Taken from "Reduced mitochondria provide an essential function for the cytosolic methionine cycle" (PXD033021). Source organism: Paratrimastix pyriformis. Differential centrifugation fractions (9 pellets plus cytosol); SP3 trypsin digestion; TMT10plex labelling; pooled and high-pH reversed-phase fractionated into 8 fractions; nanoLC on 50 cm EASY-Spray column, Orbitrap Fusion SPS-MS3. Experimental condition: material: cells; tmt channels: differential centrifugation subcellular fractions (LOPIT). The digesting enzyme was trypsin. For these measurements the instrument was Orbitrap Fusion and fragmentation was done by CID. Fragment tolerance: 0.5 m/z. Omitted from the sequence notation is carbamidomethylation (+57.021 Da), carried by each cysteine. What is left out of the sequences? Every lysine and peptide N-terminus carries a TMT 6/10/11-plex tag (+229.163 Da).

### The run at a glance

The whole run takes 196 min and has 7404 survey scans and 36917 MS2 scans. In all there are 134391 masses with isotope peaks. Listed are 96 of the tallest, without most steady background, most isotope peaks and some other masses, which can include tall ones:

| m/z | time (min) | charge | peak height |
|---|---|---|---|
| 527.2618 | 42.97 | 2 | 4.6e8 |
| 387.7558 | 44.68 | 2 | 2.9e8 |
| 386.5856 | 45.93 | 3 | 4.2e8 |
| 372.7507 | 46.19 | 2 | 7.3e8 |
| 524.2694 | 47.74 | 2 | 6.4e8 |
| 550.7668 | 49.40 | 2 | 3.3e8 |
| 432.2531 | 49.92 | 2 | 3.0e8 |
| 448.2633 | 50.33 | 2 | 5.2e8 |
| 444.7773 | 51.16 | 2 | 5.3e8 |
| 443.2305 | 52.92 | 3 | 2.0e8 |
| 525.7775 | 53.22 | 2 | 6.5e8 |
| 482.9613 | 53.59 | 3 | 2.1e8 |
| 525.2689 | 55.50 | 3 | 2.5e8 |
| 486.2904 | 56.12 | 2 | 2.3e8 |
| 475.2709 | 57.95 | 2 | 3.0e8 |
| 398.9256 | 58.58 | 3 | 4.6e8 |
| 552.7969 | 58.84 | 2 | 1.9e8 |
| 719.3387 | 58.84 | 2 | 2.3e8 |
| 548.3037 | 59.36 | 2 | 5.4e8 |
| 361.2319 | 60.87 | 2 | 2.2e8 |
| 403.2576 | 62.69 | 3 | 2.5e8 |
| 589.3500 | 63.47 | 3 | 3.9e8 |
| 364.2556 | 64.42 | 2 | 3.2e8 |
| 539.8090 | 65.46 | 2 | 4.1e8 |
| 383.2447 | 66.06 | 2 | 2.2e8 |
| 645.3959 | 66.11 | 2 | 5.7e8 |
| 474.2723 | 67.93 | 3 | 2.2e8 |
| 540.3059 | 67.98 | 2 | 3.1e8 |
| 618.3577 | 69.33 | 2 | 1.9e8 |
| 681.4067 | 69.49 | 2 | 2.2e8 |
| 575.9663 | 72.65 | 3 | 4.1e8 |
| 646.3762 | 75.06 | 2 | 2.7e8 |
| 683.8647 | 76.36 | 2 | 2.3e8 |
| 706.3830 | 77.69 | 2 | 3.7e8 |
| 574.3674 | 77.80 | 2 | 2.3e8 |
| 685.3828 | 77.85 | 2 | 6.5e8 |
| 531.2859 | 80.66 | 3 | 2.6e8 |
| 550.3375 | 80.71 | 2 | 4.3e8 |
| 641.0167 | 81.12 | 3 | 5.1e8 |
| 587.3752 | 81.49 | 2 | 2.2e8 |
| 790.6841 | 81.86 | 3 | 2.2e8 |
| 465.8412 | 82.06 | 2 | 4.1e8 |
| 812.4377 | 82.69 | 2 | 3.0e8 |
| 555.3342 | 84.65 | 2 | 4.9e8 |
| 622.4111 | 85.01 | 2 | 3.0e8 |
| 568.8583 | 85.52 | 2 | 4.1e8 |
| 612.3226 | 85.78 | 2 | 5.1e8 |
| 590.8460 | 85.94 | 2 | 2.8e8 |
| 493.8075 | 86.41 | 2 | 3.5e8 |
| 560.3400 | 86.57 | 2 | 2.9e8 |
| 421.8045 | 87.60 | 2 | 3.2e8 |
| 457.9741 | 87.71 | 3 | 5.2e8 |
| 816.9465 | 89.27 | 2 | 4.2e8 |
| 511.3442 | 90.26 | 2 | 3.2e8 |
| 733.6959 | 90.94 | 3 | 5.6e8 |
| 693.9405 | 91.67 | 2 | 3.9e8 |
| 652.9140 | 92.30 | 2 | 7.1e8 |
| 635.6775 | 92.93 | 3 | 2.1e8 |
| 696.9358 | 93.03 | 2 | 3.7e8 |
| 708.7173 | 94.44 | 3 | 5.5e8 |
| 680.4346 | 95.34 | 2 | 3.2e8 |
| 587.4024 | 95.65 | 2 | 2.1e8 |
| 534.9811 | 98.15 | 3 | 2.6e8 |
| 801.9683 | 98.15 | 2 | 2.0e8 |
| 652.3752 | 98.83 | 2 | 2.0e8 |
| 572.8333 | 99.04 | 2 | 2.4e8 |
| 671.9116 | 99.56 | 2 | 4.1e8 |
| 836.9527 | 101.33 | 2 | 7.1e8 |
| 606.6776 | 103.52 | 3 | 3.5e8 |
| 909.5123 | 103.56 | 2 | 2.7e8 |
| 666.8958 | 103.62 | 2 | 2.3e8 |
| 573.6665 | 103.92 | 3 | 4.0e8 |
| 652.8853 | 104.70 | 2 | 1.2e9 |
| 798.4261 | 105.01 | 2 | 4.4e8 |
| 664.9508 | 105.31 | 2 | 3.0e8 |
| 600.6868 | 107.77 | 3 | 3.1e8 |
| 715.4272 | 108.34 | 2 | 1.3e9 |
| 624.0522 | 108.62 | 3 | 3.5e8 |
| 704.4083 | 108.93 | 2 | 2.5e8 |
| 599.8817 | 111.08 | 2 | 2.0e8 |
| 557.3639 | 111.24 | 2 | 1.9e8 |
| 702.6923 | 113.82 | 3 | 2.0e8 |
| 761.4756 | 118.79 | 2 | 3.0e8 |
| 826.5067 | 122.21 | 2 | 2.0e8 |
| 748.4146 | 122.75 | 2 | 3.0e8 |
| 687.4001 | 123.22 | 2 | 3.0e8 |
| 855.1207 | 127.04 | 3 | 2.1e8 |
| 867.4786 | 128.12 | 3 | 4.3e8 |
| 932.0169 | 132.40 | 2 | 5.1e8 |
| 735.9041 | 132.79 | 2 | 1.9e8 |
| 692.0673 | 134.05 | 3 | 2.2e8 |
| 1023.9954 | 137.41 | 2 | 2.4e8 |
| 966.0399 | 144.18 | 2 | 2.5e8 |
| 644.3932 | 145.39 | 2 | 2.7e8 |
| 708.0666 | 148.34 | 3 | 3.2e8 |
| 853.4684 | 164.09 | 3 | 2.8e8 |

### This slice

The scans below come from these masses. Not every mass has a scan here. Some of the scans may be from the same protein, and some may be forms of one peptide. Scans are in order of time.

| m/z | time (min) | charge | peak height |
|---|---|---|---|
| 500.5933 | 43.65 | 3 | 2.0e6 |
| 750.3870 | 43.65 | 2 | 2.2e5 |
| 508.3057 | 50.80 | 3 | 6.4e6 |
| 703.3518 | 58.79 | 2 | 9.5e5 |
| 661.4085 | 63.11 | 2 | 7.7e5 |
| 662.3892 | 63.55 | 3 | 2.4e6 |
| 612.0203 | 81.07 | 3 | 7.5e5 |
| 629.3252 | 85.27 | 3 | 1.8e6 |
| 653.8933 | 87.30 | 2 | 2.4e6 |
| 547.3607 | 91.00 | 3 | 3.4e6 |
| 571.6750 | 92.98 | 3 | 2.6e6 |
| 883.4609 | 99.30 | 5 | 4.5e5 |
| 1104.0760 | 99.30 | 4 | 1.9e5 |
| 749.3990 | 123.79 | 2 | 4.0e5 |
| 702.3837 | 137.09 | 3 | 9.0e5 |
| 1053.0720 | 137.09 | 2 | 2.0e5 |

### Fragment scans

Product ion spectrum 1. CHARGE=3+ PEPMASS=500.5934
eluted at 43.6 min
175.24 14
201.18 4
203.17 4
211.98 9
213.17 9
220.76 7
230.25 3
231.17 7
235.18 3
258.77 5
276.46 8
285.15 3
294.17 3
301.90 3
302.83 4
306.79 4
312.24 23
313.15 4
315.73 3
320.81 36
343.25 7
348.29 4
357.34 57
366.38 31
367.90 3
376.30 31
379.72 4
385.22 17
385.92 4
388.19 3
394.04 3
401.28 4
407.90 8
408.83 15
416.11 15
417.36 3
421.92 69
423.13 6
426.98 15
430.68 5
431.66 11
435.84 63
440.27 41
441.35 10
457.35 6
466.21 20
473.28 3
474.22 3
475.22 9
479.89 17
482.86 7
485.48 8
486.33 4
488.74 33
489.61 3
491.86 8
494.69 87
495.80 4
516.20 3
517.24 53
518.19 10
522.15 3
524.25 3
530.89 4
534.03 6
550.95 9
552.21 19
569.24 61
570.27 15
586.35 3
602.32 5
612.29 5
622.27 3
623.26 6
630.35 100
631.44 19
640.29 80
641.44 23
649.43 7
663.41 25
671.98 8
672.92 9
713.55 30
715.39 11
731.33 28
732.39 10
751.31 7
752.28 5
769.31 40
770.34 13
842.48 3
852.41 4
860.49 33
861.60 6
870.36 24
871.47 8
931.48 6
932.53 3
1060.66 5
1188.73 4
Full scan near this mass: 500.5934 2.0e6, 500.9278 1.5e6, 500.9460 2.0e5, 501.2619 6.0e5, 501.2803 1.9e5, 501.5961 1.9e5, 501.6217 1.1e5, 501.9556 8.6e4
Best hit: GETLTEAEQHR (high, 99%)
Interpreted peaks: 294.17 = y2-H2O, 312.24 = y2, 320.81 = y5(2+), 357.34 = b5-H2O(2+), 366.38 = b5(2+), 376.30 = y6-H2O(2+), 385.22 = y6(2+), 388.19 = a2, 416.11 = b2, 421.92 = b6-H2O(2+), 430.68 = b6(2+), 435.84 = y7(2+), 440.27 = y3, 441.35 = y3 isotope, 466.21 = b7(2+), 494.69 = prec-H2O(3+), 517.24 = b3, 518.19 = b3 isotope, 530.89 = b8(2+), 552.21 = y4-NH3, 569.24 = y4, 570.27 = y4 isotope, 612.29 = b4-H2O, 622.27 = y5-H2O, 630.35 = b4, 631.44 = b4 isotope, 640.29 = y5, 641.44 = y5 isotope, 663.41 = b10(2+), 731.33 = b5, 732.39 = b5 isotope, 751.31 = y6-H2O, 769.31 = y6, 770.34 = y6 isotope, 852.41 = y7-H2O, 860.49 = b6, 861.60 = b6 isotope, 870.36 = y7, 871.47 = y7 isotope, 931.48 = b7, 932.53 = b7 isotope, 1060.66 = b8

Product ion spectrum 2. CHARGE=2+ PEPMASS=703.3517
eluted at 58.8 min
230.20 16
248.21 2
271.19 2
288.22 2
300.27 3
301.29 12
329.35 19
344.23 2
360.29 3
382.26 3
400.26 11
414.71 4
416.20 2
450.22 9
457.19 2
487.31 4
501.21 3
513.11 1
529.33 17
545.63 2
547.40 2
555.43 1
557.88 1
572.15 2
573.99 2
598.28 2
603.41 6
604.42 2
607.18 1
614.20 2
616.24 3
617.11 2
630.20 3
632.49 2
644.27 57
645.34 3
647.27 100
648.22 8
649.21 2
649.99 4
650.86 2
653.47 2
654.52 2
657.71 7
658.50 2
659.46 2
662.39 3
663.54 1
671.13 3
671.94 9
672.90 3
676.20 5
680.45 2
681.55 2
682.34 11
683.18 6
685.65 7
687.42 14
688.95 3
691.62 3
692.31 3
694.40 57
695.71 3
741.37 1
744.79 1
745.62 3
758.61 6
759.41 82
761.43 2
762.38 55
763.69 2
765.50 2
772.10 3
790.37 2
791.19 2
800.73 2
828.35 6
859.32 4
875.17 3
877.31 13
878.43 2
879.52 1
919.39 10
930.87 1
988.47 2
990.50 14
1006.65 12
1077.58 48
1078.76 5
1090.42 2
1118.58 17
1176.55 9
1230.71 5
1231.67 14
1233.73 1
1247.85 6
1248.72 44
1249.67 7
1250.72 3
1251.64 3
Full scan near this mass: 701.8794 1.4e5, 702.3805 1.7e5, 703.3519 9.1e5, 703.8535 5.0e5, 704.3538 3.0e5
Best hit: VAEDDCAQLR (high, 99%)
Interpreted peaks: 271.19 = y2-NH3, 288.22 = y2, 301.29 = a1, 329.35 = b1, 382.26 = b2-H2O, 400.26 = b2, 487.31 = y4, 501.21 = a3, 529.33 = b3, 644.27 = b4, 645.34 = b4 isotope, 647.27 = y5, 648.22 = y5 isotope, 694.40 = prec-H2O(2+), 759.41 = b5, 762.38 = y6, 859.32 = y7-H2O, 877.31 = y7, 878.43 = y7 isotope, 919.39 = b6, 990.50 = b7, 1006.65 = y8, 1077.58 = y9, 1078.76 = y9 isotope, 1118.58 = b8, 1231.67 = b9

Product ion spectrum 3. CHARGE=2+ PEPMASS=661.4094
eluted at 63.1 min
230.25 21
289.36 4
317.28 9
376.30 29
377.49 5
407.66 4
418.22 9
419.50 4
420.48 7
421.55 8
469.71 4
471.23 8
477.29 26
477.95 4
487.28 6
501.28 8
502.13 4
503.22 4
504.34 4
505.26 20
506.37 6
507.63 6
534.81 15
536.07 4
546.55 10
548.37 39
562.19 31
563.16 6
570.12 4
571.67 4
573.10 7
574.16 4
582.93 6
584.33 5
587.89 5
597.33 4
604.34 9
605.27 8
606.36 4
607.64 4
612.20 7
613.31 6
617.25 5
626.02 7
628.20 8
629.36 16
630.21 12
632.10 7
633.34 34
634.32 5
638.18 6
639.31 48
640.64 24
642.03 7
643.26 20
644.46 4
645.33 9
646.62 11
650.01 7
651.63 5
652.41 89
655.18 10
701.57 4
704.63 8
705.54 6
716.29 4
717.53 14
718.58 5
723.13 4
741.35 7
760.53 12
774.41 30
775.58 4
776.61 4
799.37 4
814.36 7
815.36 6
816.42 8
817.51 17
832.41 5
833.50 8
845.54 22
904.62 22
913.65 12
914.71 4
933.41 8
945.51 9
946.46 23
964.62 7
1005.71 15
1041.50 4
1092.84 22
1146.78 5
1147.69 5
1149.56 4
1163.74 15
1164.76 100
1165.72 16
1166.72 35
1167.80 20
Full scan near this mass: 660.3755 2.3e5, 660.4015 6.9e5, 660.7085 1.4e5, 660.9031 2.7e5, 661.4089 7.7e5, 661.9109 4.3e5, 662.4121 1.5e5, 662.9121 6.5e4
Best hit: STSGVIATK (high, 99%)
Interpreted peaks: 317.28 = b1, 376.30 = y1, 377.49 = y1 isotope, 418.22 = b2, 477.29 = y2 or a3, 487.28 = b3-H2O, 505.26 = b3, 506.37 = b3 isotope, 548.37 = y3, 562.19 = b4, 563.16 = b4 isotope, 633.34 = a5, 643.26 = b5-H2O, 652.41 = prec-H2O(2+), 760.53 = y5, 774.41 = b6, 775.58 = b6 isotope, 817.51 = y6, 845.54 = b7, 904.62 = y7, 946.46 = b8, 1005.71 = y8

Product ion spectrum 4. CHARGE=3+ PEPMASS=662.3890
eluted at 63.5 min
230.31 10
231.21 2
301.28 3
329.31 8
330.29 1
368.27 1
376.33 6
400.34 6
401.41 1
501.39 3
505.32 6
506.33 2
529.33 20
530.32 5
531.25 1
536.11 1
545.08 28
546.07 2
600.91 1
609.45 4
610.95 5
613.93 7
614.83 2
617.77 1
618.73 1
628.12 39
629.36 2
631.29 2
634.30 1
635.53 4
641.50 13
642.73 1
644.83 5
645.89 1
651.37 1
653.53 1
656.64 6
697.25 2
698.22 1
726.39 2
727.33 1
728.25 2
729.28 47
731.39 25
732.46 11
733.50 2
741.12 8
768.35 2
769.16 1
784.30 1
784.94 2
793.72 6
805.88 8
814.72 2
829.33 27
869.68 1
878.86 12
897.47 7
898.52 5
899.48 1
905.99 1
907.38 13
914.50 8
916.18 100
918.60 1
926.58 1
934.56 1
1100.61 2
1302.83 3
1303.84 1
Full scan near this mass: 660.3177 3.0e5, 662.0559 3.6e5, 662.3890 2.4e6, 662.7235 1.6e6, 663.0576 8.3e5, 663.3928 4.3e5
Best hit: VAEPAAEKPEEK (high, 99%)
Interpreted peaks: 301.28 = a1, 329.31 = b1, 376.33 = y1, 400.34 = b2, 401.41 = b2 isotope, 501.39 = a3, 505.32 = y2, 506.33 = y2 isotope, 529.33 = b3, 530.32 = b3 isotope, 545.08 = y5(2+), 609.45 = y6(2+), 628.12 = b8(2+), 644.83 = y7(2+), 656.64 = prec-H2O(3+), 729.28 = y9(2+), 731.39 = y4, 732.46 = y4 isotope, 741.12 = b10(2+), 768.35 = b6, 793.72 = y10(2+), 805.88 = b11(2+), 829.33 = y11(2+), 897.47 = b7, 898.52 = b7 isotope

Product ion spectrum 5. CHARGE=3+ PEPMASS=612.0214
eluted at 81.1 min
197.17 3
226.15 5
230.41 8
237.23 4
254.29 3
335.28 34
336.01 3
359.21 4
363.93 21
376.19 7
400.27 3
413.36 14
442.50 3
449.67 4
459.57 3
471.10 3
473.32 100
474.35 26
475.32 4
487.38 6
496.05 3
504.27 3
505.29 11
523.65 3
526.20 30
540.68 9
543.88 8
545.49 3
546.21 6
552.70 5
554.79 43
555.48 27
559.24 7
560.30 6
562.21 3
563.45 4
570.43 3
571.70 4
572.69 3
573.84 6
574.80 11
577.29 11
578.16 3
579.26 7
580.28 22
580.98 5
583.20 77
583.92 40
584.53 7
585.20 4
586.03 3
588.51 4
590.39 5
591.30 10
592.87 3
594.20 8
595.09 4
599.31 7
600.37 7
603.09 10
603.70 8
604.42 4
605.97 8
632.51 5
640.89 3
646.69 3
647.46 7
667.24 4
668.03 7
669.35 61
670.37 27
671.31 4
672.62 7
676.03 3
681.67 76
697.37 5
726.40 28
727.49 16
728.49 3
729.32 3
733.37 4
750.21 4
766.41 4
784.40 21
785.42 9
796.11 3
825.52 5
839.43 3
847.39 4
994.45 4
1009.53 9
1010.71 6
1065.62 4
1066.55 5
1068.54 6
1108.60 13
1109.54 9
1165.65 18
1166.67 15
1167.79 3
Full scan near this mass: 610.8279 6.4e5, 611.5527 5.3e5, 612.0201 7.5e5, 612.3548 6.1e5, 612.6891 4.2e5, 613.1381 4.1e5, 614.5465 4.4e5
Best hit: EGPPSSPQVGPVPK (high, 98%)
Interpreted peaks: 335.28 = y4(2+), 363.93 = y5(2+), 376.19 = y1, 413.36 = y6(2+), 473.32 = y2, 474.35 = y2 isotope, 505.29 = b8(2+), 526.20 = y8(2+), 554.79 = b9(2+), 574.80 = b10-H2O(2+) or b10-NH3(2+), 583.20 = b10(2+), 605.97 = prec-H2O(3+), 669.35 = y4, 670.37 = y4 isotope, 681.67 = b12(2+), 697.37 = b5, 726.40 = y5, 727.49 = y5 isotope, 766.41 = b6-H2O, 784.40 = b6, 785.42 = b6 isotope, 825.52 = y6, 1009.53 = b8, 1010.71 = b8 isotope, 1108.60 = b9, 1109.54 = b9 isotope, 1165.65 = b10, 1166.67 = b10 isotope

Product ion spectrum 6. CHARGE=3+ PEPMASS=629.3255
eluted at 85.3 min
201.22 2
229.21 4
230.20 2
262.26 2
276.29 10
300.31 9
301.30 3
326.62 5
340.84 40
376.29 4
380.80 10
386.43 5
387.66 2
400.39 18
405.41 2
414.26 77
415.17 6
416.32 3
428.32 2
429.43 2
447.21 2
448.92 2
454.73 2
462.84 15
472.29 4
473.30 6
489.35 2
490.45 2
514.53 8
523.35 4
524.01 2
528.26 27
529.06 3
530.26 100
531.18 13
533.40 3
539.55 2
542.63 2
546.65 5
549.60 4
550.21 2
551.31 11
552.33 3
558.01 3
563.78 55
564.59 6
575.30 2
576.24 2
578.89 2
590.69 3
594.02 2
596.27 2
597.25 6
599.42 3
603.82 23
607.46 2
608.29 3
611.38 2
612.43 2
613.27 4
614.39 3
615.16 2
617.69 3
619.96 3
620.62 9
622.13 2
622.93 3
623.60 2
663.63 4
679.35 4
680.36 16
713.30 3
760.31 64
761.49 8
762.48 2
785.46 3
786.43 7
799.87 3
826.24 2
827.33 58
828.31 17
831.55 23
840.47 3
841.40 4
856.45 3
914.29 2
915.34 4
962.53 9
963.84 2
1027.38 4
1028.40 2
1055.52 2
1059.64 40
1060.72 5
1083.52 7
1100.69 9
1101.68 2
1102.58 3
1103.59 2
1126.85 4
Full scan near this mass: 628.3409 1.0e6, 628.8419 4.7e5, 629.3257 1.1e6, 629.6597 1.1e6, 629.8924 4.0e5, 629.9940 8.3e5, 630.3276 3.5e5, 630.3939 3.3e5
Best hit: AIHEFPMAPCNTIR (high, 99%)
Interpreted peaks: 276.29 = b3(2+), 340.84 = b4(2+), 380.80 = y6(2+), 414.26 = b2, 415.17 = b2 isotope, 462.84 = b6(2+), 528.26 = b7(2+), 530.26 = y9(2+), 551.31 = b3, 552.33 = b3 isotope, 563.78 = b8(2+), 603.82 = y10(2+), 680.36 = b4, 760.31 = y6, 761.49 = y6 isotope, 799.87 = b12(2+), 827.33 = b5, 828.31 = b5 isotope, 831.55 = y7, 962.53 = y8, 1055.52 = b7, 1059.64 = y9, 1060.72 = y9 isotope

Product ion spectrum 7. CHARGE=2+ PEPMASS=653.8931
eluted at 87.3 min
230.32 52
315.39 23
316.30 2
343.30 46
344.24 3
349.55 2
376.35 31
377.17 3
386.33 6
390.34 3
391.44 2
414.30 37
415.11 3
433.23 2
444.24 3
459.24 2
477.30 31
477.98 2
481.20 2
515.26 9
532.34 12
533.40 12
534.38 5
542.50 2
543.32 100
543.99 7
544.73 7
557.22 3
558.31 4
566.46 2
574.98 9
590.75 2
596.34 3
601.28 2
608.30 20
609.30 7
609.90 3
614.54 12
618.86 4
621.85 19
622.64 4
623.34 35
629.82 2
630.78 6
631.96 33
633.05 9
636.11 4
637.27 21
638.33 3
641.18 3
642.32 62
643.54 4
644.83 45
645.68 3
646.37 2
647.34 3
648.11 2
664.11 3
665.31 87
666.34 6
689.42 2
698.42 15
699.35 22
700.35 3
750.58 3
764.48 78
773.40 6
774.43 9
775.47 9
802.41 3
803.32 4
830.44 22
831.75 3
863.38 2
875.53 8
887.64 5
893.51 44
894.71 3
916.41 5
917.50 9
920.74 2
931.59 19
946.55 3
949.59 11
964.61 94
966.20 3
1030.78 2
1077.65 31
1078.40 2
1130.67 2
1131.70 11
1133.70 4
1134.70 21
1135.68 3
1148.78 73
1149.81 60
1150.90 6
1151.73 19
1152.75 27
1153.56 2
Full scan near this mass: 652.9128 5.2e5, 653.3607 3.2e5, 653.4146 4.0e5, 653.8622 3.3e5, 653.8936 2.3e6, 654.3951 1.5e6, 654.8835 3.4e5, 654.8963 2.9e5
Best hit: LAEVGMTK (high, 99%)
Interpreted peaks: 315.39 = a1, 343.30 = b1, 376.35 = y1, 377.17 = y1 isotope, 386.33 = a2, 414.30 = b2, 415.11 = b2 isotope, 477.30 = y2, 515.26 = a3, 543.32 = b3, 608.30 = y3, 609.30 = y3 isotope, 642.32 = b4, 644.83 = prec-H2O(2+), 647.34 = y4-H2O, 665.31 = y4, 666.34 = y4 isotope, 699.35 = b5, 700.35 = b5 isotope, 764.48 = y5, 830.44 = b6, 875.53 = y6-H2O, 893.51 = y6, 894.71 = y6 isotope, 931.59 = b7, 946.55 = y7-H2O, 964.61 = y7

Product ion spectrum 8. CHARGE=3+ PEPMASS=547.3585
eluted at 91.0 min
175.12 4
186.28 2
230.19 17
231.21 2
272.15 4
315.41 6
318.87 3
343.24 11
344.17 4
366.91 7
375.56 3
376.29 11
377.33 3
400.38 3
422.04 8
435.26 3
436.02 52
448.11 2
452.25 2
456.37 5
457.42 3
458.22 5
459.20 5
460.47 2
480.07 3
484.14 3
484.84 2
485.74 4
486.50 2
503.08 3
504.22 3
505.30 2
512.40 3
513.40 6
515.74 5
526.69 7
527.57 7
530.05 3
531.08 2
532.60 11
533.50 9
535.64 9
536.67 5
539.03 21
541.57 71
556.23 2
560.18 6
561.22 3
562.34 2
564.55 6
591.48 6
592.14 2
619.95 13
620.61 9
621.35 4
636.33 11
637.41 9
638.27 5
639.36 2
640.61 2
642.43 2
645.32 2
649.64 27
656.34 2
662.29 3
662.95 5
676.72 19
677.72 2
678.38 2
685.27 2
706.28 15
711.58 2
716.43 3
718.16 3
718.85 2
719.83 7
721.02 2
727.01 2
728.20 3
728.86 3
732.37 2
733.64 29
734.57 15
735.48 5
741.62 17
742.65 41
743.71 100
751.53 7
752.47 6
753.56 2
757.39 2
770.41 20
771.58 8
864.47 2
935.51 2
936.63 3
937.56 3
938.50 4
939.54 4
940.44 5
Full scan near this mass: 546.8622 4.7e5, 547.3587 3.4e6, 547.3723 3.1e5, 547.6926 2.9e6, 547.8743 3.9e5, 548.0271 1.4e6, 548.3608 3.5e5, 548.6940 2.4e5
Best hit: LGLKPITGINR (high, 99%)
Interpreted peaks: 175.12 = y1, 230.19 = y4(2+), 343.24 = b1, 400.38 = b2, 436.02 = b4(2+), 459.20 = y4, 513.40 = b3, 541.57 = prec-H2O(3+), 619.95 = b8(2+), 649.64 = y10(2+), 676.72 = b9(2+), 733.64 = b10(2+), 770.41 = y7, 771.58 = y7 isotope

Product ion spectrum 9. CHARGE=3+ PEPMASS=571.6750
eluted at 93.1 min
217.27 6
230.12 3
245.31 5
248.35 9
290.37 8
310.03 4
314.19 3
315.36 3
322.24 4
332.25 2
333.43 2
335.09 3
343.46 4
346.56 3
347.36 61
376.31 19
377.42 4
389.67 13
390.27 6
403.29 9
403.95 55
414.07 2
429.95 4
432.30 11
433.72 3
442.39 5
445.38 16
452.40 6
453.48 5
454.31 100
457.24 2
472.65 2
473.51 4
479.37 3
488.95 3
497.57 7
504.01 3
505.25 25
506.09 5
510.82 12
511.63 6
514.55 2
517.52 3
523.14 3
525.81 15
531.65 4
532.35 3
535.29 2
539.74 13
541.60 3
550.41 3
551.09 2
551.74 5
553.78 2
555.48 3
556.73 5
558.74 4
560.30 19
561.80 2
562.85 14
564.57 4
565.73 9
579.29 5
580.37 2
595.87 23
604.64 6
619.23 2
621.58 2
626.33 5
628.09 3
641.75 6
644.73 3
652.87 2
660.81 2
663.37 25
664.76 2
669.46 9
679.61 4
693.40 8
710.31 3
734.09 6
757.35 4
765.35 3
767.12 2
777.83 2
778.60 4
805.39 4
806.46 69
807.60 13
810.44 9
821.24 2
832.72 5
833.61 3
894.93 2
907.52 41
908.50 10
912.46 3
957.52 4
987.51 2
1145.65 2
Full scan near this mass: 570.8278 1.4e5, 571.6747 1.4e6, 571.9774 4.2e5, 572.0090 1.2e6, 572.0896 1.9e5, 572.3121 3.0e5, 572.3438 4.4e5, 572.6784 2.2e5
Best hit: unknown

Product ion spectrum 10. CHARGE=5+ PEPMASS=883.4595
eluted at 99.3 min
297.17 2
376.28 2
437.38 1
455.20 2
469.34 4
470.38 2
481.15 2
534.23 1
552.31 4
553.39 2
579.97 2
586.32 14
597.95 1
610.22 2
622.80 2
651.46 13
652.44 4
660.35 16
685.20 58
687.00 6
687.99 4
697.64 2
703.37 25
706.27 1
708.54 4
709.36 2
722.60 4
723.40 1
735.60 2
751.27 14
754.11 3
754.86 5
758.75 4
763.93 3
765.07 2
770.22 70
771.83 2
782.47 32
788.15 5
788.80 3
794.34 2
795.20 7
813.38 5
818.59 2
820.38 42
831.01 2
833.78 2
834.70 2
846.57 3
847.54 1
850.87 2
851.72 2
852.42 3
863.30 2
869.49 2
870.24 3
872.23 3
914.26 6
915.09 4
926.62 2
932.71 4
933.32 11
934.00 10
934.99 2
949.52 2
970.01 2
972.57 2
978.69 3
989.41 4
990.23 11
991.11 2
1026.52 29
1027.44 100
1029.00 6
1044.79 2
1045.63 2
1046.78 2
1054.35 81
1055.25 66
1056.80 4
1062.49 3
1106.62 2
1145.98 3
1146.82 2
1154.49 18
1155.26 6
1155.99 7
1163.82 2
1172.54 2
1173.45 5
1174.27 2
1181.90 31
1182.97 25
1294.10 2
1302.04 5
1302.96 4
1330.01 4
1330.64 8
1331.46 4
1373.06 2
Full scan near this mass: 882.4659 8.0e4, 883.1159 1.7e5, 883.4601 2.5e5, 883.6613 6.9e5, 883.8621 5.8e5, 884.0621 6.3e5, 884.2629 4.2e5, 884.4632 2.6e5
Best hit: KEESESEDDMPELEPSAPGAAPASGAAPSAAELKK (high, 98%)
Interpreted peaks: 651.46 = y8(2+), 685.20 = y18(3+), 687.00 = y9(2+), 751.27 = y11(2+), 770.22 = y21(3+), 820.38 = b10(2+), 846.57 = y3, 847.54 = y3 isotope, 933.32 = b12(2+), 1026.52 = y18(2+), 1054.35 = b14(2+), 1154.49 = y21(2+), 1181.90 = b17(2+), 1330.64 = y24-H2O(2+)

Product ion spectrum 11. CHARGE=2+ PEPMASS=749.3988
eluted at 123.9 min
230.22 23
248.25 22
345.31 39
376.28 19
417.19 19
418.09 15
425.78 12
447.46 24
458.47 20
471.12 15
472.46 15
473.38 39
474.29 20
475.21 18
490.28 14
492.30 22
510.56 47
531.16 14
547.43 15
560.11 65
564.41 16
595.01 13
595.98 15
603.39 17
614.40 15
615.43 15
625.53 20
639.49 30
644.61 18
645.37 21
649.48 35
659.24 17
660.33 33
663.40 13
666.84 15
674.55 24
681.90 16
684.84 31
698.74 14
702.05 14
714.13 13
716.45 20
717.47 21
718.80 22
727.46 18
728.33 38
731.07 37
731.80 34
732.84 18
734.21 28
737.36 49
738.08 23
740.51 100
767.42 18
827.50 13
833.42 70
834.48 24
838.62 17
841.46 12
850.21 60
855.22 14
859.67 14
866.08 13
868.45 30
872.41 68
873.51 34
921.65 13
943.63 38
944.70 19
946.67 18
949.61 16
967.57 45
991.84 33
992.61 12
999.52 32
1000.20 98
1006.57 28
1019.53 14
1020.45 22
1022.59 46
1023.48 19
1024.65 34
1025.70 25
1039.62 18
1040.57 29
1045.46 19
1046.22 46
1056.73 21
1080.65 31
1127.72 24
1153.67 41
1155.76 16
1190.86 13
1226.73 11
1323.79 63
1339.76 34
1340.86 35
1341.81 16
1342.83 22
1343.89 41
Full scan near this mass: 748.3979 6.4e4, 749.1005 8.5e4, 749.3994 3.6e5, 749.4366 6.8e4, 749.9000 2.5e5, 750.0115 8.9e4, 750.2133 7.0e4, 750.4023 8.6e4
Best hit: DFFQTVLQDR (high, 99%)
Interpreted peaks: 345.31 = b1, 492.30 = b2, 639.49 = b3, 740.51 = prec-H2O(2+), 767.42 = b4, 859.67 = y7, 868.45 = b5, 949.61 = b6-H2O, 967.57 = b6, 1006.57 = y8, 1080.65 = b7, 1153.67 = y9, 1323.79 = b9

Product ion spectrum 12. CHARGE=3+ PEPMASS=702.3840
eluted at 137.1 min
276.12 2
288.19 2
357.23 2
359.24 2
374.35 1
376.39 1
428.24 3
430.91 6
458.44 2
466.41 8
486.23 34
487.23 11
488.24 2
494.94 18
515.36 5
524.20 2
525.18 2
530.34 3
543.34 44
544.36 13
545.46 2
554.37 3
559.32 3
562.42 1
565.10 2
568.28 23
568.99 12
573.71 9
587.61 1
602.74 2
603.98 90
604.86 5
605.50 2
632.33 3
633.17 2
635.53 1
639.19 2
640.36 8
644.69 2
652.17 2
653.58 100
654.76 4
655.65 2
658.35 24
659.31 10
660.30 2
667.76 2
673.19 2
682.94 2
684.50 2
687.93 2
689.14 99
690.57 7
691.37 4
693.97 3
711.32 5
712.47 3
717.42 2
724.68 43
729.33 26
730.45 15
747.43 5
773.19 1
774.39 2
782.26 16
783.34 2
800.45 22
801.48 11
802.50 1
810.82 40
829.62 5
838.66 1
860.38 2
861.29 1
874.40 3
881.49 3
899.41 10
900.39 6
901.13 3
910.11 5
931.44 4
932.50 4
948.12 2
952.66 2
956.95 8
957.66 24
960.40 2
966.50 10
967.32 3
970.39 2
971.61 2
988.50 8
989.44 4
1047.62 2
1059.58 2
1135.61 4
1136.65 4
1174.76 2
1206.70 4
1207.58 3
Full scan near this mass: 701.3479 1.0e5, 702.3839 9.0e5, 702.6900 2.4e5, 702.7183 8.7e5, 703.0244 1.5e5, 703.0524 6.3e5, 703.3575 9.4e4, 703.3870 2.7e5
Best hit: ANFANLAGFAVAADGPTIR (high, 99%)
Interpreted peaks: 288.19 = y2, 486.23 = y4, 487.23 = y4 isotope, 494.94 = b8(2+), 543.34 = y5, 544.36 = y5 isotope, 568.28 = b9(2+), 603.98 = b10(2+), 640.36 = y6-H2O, 653.58 = b11(2+), 658.35 = y6, 659.31 = y6 isotope, 689.14 = b12(2+), 711.32 = y7-H2O, 712.47 = y7-H2O isotope, 724.68 = b13(2+), 729.33 = y7, 730.45 = y7 isotope, 747.43 = b5, 782.26 = b14(2+) or y8-H2O, 800.45 = y8, 801.48 = y8 isotope, 810.82 = b15(2+), 860.38 = b6, 861.29 = b6 isotope, 881.49 = y9-H2O, 899.41 = y9, 931.44 = b7, 956.95 = b18-H2O(2+), 966.50 = b18(2+), 988.50 = b8, 989.44 = b8 isotope, 1135.61 = b9, 1136.65 = b9 isotope, 1206.70 = b10, 1207.58 = b10 isotope

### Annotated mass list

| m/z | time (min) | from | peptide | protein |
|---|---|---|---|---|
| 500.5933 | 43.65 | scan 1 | GETLTEAEQHR | Eukaryotic translation initiation factor 2A (A0ABQ8UXZ4) |
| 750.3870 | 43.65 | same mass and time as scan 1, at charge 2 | GETLTEAEQHR | Eukaryotic translation initiation factor 2A (A0ABQ8UXZ4) |
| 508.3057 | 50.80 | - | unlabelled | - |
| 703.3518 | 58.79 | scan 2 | VAEDDCAQLR | Uncharacterized protein (A0ABQ8UE93) |
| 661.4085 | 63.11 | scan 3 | STSGVIATK | Uncharacterized protein (A0ABQ8UE93) |
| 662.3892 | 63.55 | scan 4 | VAEPAAEKPEEK | Nascent polypeptide-associated complex subunit alpha (A0ABQ8UHE0) |
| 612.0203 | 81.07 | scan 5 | EGPPSSPQVGPVPK | Uncharacterized protein (A0ABQ8UYQ8) |
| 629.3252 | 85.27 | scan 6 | AIHEFPMAPCNTIR | Eukaryotic translation initiation factor 2A (A0ABQ8UXZ4) |
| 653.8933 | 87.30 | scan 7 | LAEVGMTK | Uncharacterized protein (A0ABQ8UYQ8) |
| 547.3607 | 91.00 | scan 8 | LGLKPITGINR | Nascent polypeptide-associated complex subunit alpha (A0ABQ8UHE0) |
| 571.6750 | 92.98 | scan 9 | unlabelled | - |
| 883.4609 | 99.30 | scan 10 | KEESESEDDMPELEPSAPGAAPASGAAPSAAELKK | Nascent polypeptide-associated complex subunit alpha (A0ABQ8UHE0) |
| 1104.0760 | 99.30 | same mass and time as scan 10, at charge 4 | KEESESEDDMPELEPSAPGAAPASGAAPSAAELKK | Nascent polypeptide-associated complex subunit alpha (A0ABQ8UHE0) |
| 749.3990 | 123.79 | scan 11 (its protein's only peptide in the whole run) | DFFQTVLQDR | F-box domain-containing protein (A0ABQ8ULD6) (rests on one peptide) |
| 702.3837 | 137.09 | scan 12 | ANFANLAGFAVAADGPTIR | Eukaryotic translation initiation factor 2A (A0ABQ8UXZ4) |
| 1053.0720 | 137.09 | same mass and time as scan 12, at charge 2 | ANFANLAGFAVAADGPTIR | Eukaryotic translation initiation factor 2A (A0ABQ8UXZ4) |

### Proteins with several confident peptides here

- Scans 1, 6 and 12: 3 peptides of Eukaryotic translation initiation factor 2A (PAPYR_1097, A0ABQ8UXZ4). These scans cover residues 185-203, 385-398 and 757-767 of its 790 residues.
- Scans 2 and 3: 2 peptides of Uncharacterized protein (PAPYR_8951, A0ABQ8UE93). These scans cover residues 146-155 and 819-827 of its 864 residues.
- Scans 4, 8 and 10: 3 peptides of Nascent polypeptide-associated complex subunit alpha (PAPYR_5623, A0ABQ8UHE0). These scans cover residues 8-54 and 70-80 of its 213 residues.
- Scans 5 and 7: 2 peptides of Uncharacterized protein (PAPYR_1590, A0ABQ8UYQ8). These scans cover residues 18-25 and 199-212 of its 225 residues.